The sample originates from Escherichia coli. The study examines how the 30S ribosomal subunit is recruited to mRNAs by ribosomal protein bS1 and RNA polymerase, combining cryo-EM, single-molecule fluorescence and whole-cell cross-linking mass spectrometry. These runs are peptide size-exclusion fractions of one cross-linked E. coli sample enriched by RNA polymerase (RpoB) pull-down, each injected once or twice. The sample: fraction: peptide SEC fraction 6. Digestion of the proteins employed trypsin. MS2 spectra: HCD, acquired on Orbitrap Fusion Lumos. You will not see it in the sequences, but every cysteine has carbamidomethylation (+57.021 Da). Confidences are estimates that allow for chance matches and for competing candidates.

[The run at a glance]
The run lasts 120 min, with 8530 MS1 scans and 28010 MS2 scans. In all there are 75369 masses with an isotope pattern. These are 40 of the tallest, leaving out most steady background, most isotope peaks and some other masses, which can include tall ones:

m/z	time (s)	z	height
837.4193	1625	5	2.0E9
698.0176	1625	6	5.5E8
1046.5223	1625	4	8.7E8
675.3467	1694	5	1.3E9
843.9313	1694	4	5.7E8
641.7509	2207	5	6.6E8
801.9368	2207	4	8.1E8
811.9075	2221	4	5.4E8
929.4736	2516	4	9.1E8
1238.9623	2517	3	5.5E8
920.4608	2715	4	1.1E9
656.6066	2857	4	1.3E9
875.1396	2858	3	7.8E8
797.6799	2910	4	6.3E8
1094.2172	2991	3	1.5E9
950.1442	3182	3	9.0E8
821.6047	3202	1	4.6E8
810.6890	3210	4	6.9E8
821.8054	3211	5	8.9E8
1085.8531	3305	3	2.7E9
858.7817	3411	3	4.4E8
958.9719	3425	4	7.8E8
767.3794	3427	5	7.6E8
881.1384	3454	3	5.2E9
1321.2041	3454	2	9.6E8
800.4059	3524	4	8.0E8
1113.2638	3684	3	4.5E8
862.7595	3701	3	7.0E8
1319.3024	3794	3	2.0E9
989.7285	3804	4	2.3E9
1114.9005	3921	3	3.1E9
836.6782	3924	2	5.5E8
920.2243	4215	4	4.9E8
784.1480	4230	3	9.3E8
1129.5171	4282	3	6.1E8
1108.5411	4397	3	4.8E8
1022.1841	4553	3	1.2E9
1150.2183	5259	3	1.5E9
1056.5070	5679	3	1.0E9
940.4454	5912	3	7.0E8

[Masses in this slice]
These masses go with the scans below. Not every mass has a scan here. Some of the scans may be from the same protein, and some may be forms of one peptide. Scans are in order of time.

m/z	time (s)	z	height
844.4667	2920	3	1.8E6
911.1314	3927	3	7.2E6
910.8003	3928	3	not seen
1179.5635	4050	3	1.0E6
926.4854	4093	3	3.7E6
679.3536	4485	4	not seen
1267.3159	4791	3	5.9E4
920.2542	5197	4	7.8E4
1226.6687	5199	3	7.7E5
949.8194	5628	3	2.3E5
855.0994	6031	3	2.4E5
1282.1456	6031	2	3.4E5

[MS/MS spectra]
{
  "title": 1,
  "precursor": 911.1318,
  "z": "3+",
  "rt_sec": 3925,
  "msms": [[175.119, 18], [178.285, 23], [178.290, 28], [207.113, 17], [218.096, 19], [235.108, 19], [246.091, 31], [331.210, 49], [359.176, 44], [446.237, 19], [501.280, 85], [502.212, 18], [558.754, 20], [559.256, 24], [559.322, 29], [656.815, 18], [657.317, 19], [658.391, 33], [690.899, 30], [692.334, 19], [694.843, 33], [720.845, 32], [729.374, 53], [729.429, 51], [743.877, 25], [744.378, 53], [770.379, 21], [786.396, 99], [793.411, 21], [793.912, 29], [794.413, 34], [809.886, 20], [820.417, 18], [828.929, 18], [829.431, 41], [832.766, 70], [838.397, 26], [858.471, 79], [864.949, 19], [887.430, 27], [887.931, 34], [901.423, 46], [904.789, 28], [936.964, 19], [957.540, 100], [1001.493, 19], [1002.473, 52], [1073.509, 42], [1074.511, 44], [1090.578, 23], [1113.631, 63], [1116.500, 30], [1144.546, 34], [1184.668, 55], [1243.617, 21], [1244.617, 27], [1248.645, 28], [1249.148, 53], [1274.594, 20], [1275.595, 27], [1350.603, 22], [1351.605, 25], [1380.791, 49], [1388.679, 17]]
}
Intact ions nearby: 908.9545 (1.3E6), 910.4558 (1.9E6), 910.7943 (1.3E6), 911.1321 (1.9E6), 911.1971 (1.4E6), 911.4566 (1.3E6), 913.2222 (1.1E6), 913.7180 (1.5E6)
Identified fragments:
957.540  y9
858.471  y8
832.766  y24 3+
1113.631  y11
1184.668  y12
1249.148  y24 2+ isotope
729.429  y7
1380.791  y14
331.210  y3
887.931  b17 2+ isotope
658.391  y6
690.899  y14 2+
559.322  y5
1248.645  y24 2+
904.789  precursor-H2O 3+
887.430  b17 2+
1351.605  b12 isotope
1350.603  b12
936.964  b18 2+
235.108  b2
1001.493  b19 2+
446.237  y4
175.119  y1
207.113  a2
Sequences that fit:
- FSPGYM(ox)AMAHQLPVAGVVEAVIDGVR as its M+1 isotope | 0.45
- FSPGYMAM(ox)AHQLPVAGVVEAVIDGVR as its M+1 isotope | 0.30
- FSP(ox)GYMAMAHQLPVAGVVEAVIDGVR as its M+1 isotope | 0.10

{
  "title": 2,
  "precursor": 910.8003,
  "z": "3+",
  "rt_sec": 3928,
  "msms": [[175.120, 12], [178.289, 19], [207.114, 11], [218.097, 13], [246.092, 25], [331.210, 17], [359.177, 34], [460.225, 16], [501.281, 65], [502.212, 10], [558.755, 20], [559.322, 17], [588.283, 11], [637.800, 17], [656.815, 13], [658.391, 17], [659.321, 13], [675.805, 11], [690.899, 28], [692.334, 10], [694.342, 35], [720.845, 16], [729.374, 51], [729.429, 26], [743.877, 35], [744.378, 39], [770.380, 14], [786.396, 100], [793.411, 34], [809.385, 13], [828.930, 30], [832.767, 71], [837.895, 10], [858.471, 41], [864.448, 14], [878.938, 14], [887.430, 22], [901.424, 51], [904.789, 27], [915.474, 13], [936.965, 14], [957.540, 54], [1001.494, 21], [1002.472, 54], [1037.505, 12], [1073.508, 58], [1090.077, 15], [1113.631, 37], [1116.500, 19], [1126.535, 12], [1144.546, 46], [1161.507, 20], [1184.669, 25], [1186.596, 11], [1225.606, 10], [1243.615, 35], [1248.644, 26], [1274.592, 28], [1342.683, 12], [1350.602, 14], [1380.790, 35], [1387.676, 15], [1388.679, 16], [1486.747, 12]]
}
Identified fragments:
832.767  y24 3+
957.540  y9
858.471  y8
1113.631  y11
1380.790  y14
690.899  y14 2+
904.789  precursor-H2O 3+
1248.644  y24 2+
729.429  y7
1184.669  y12
887.430  b17 2+
1001.494  b19 2+
331.210  y3
559.322  y5
658.391  y6
1090.077  y21 2+
936.965  b18 2+
1350.602  b12
809.385  b15 2+
175.120  y1
207.114  a2
675.805  b12 2+
837.895  b16 2+
Sequences that fit:
- FSPGYM(ox)AMAHQLPVAGVVEAVIDGVR | 0.55
- FSPGYMAM(ox)AHQLPVAGVVEAVIDGVR | 0.45
Apparently also in the isolation window: NMITGAAQMDGAILVVAATDGPMPQTR (3+), giving b2 246.092, b3 359.177, b4 460.225, y4 501.281, b6 588.283, b7 659.321, y6 729.374, y7 786.396, y8 901.424, y9 1002.472, y10 1073.508, y11 1144.546, b12 1161.507, y12 1243.615, b13 1274.592, y13 1342.683, b14 1387.676, b15 1486.747

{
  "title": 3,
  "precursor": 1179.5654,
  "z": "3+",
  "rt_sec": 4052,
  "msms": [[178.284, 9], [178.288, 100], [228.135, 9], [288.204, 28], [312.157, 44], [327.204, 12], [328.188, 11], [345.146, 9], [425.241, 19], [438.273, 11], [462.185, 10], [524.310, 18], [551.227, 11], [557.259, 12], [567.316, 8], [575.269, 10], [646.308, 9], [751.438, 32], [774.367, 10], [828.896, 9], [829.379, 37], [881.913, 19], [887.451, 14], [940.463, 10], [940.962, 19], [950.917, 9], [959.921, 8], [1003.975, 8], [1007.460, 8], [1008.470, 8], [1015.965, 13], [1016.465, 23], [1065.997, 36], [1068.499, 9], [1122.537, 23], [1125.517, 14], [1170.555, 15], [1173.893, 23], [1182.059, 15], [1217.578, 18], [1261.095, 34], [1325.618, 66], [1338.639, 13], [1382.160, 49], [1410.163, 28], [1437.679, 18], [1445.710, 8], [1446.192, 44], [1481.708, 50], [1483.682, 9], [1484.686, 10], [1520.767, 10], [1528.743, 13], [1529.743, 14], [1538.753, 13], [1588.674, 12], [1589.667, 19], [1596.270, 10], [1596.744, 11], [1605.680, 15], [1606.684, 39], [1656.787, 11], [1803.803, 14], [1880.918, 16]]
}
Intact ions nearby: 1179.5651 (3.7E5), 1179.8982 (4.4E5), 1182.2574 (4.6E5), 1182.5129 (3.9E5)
Identified fragments:
1325.618  y23 2+
1481.708  y26 2+
1382.160  y24 2+
1446.192  y25 2+
1261.095  y22 2+
288.204  y2
1173.893  precursor-NH3 3+
881.913  y15 2+
1437.679  y25-NH3 2+
1217.578  y21 2+
1182.059  y20 2+
1125.517  y19 2+
1529.743  y27-NH3 2+
887.451  b9
557.259  b6-H2O
774.367  b8
462.185  b5
575.269  b6
1068.499  y18 2+
646.308  b7
1003.975  y17 2+
Sequences that fit:
- ATSSDLAQIESALNEMIANNQDREAFNEADIR | 0.90

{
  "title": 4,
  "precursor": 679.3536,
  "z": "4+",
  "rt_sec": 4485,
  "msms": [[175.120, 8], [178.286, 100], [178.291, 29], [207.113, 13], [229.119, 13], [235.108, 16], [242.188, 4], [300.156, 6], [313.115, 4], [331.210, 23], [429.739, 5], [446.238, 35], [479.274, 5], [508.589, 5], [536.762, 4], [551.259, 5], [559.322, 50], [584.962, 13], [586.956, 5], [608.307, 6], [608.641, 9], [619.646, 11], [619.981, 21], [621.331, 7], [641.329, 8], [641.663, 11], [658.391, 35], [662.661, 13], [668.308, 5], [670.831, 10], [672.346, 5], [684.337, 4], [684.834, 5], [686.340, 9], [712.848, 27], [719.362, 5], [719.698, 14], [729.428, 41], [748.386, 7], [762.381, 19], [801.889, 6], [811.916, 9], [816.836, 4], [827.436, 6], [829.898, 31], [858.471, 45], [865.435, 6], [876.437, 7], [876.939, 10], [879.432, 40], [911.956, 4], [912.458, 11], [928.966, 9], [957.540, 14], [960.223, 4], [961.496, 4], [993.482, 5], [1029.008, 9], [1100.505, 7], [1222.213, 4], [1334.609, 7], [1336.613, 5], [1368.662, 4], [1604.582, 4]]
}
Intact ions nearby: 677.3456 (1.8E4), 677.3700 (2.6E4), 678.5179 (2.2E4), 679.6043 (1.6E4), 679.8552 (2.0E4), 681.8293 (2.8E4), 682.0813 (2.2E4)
Identified fragments:
559.322  y5
858.471  y8
729.428  y7
879.432  b17 2+
658.391  y6
446.238  y4
829.898  b16 2+
331.210  y3
235.108  b2
957.540  y9
229.119  internal VE
207.113  a2
928.966  b18 2+
1029.008  b20 2+
175.120  y1
1334.609  b12
827.436  y24 3+
300.156  internal VEA
479.274  y9 2+
993.482  b19 2+
429.739  y8 2+
Sequences that fit:
- FSPGYMAMAHQLPVAGVVEAVIDGVR | 0.90

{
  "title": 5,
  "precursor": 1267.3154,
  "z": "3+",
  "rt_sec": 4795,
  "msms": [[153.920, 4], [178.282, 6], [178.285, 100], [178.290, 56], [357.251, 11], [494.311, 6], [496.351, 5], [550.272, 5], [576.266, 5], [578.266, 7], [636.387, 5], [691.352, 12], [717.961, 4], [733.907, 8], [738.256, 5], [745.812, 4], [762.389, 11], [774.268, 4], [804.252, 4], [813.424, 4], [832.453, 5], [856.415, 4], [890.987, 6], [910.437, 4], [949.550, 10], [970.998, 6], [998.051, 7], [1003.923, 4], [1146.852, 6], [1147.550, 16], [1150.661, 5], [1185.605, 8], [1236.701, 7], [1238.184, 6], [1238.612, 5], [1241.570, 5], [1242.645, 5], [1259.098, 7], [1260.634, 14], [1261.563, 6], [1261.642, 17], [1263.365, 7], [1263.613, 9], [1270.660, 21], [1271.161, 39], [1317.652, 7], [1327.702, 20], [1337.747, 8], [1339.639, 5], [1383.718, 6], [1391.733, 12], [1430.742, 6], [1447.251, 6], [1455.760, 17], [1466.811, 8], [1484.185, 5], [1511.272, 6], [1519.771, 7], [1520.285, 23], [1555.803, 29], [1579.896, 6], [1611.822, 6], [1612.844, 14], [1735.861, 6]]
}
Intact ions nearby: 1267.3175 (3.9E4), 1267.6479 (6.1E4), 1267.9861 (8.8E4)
Identified fragments:
1271.161  y24 2+ isotope
1520.285  y28 2+ isotope
1270.660  y24 2+
1261.642  precursor-NH3 3+
1147.550  b10
1260.634  b11
691.352  b6
357.251  y3
762.389  b7
949.550  y9
1185.605  y22 2+
1337.747  y13
1317.652  b12
1236.701  y12
578.266  b5
1519.771  y28 2+
1511.272  y28-NH3 2+
1430.742  b13
494.311  y4
636.387  y6
550.272  a5
Sequences that fit:
- ALMDFLAEQQIGIESCLTSNIQTSTVAELAAHPLK | 0.90

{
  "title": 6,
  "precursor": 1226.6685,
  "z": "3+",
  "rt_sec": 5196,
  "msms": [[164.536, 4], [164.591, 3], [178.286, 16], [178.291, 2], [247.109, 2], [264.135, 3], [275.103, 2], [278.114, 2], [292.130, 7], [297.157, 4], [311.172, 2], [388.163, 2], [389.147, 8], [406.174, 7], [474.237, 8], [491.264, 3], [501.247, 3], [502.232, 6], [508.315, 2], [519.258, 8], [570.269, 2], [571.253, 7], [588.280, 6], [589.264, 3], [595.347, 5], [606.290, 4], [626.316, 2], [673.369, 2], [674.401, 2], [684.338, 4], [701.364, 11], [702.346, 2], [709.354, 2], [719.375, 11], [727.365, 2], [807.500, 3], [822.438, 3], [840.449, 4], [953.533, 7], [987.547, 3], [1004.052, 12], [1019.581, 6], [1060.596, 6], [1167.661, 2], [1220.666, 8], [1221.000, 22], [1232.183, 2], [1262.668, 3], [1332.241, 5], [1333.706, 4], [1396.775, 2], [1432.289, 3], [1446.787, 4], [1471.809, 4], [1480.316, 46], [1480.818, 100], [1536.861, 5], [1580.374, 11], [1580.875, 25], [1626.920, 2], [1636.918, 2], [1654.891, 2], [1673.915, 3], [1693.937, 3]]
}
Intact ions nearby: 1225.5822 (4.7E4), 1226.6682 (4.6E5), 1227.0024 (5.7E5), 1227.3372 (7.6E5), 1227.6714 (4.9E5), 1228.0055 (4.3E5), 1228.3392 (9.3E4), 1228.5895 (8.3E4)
Identified fragments:
1480.818  y27 2+ isotope
1480.316  y27 2+
1580.875  y29 2+ isotope
1221.000  precursor-NH3 3+
1004.052  y18 2+
701.364  b6-H2O
1580.374  y29 2+
719.375  b6
1220.666  precursor-H2O 3+
519.258  b4
389.147  b3-NH3
406.174  b3
292.130  b2
588.280  b5-H2O
1060.596  y19 2+
1019.581  y9
502.232  b4-NH3
1332.241  y24 2+
1536.861  y28 2+
595.347  y5
1333.706  y12
297.157  internal PAQ
1446.787  y13
606.290  b5
1471.809  y27-NH3 2+
264.135  a2
1673.915  y15
1262.668  y11
491.264  a4
1693.937  y31 2+
501.247  b4-H2O
589.264  b5-NH3
807.500  y7
702.346  b6-NH3
388.163  b3-H2O
626.316  internal PAQSLE
1232.183  y22 2+
1636.918  y30 2+
278.114  internal YN
275.103  b2-NH3
674.401  internal PHVQVI
508.315  y4
1167.661  y21 2+
Sequences that fit:
- QYNISLPAQSLETLIPHVQVIANEPDLVSFLTK | 0.99

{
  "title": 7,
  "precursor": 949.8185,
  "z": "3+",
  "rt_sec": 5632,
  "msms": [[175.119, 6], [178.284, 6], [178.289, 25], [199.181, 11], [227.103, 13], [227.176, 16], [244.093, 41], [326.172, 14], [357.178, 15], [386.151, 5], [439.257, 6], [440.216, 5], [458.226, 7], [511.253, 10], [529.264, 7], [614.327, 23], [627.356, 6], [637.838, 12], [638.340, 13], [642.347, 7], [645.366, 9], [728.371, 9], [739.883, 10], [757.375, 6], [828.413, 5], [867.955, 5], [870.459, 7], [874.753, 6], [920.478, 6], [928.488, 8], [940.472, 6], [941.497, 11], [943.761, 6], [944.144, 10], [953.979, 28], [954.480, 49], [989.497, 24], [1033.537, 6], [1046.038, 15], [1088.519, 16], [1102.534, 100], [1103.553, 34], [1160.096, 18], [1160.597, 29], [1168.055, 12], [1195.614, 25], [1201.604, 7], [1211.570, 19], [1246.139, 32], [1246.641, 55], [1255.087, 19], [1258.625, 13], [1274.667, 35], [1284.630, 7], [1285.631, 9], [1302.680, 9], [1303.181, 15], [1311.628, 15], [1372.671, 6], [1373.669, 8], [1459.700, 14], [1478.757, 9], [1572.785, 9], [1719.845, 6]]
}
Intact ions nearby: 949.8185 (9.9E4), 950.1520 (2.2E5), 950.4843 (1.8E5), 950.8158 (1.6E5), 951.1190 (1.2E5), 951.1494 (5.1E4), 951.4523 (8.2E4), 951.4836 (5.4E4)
Identified fragments:
1246.641  y23 2+ isotope
954.480  y17 2+ isotope
244.093  b2
1274.667  y11
1103.553  y20 2+
1246.139  y23 2+
1160.597  y10-NH3
953.979  y17 2+
1195.614  y22 2+
989.497  y18 2+
1160.096  y21 2+
357.178  b3
1303.181  y24 2+ isotope
1046.038  y19 2+
638.340  y11 2+ isotope
637.838  y11 2+
941.497  b9
511.253  b5-H2O
739.883  y13 2+
944.144  precursor-NH3 3+
1478.757  y13
1302.680  y24 2+
458.226  b4
642.347  b6
870.459  b8
529.264  b5
175.119  y1
757.375  b7
920.478  y7
867.955  y15 2+
440.216  b4-H2O
Sequences that fit:
- DQITALDLAGDE(me)LGFPGSLFLSHFNR | 0.85
- other | 0.15

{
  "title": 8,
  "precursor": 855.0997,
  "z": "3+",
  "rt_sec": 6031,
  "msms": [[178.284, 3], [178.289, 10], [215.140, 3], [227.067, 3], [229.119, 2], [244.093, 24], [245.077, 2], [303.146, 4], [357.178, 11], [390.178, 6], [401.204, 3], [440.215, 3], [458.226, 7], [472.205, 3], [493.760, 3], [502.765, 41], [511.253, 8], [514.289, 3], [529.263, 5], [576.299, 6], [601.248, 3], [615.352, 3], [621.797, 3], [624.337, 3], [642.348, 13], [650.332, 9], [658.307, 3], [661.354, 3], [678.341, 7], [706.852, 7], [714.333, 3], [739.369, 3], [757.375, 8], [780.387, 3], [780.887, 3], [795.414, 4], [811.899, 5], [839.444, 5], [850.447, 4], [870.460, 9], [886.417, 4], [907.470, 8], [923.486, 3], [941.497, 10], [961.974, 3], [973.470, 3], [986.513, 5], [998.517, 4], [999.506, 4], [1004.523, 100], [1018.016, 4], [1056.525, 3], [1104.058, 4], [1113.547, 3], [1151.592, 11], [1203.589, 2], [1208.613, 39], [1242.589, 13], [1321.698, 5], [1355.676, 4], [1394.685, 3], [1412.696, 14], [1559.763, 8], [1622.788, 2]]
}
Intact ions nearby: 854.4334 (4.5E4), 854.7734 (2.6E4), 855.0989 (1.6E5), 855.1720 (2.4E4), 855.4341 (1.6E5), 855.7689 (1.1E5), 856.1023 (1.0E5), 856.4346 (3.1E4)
Against scan 7, this peptide measures about 284.16 Da lighter. Recurring here: scan 7's b2, b3, b4, b5, b6, b7, b8 and b9. Moved by the same mass, divided by the ion's charge: that scan's y17 2+ to 811.899 (y15 2+ here), y21 2+ to 1018.016 (y19 2+ here), y23 2+ to 1104.058 (y21 2+ here).
Identified fragments:
1004.523  y9
502.765  y9 2+
1208.613  y11
244.093  b2
1412.696  b14
642.348  b6
1242.589  b12
1151.592  y10
357.178  b3
941.497  b9
870.460  b8
650.332  y5
511.253  b5-H2O
907.470  y8
757.375  b7
1559.763  b15
458.226  b4
390.178  y3
576.299  y10 2+
1321.698  y12
811.899  y15 2+
529.263  b5
986.513  y9-H2O
850.447  y7
303.146  y2
1018.016  y19 2+
998.517  b10
1355.676  b13
1104.058  y21 2+
227.067  b2-NH3
1394.685  b14-H2O
739.369  b7-H2O
624.337  b6-H2O
923.486  b9-H2O
440.215  b4-H2O
1113.547  b11
661.354  y12 2+
401.204  internal TALD
615.352  internal PGSLFL
215.140  internal IT
493.760  y9-H2O 2+
245.077  internal DE
229.119  internal LD
1622.788  y15
Sequences that fit:
- DQITALDLAGDELGFPGSLFLSHF | 0.99

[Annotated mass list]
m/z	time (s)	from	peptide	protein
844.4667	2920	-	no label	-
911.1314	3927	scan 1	FSPGYM(ox)AMAHQLPVAGVVEAVIDGVR as its M+1 isotope (site uncertain)	add
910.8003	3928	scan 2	FSPGYM(ox)AMAHQLPVAGVVEAVIDGVR (site uncertain)	add
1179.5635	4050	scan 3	ATSSDLAQIESALNEMIANNQDREAFNEADIR	dgoR
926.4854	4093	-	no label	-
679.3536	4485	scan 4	FSPGYMAMAHQLPVAGVVEAVIDGVR	add
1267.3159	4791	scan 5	ALMDFLAEQQIGIESCLTSNIQTSTVAELAAHPLK	add
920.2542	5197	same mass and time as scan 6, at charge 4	QYNISLPAQSLETLIPHVQVIANEPDLVSFLTK	add
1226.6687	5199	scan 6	QYNISLPAQSLETLIPHVQVIANEPDLVSFLTK	add
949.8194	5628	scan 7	DQITALDLAGDE(me)LGFPGSLFLSHFNR	add
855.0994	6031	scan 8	DQITALDLAGDELGFPGSLFLSHF	add
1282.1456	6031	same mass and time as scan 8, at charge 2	DQITALDLAGDELGFPGSLFLSHF	add

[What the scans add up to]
- Scans 1, 2, 4, 5, 6, 7 and 8: 5 peptides of Adenosine deaminase (add, P22333). These scans cover residues 30-62, 99-124, 161-186 and 230-264 of its 333 residues.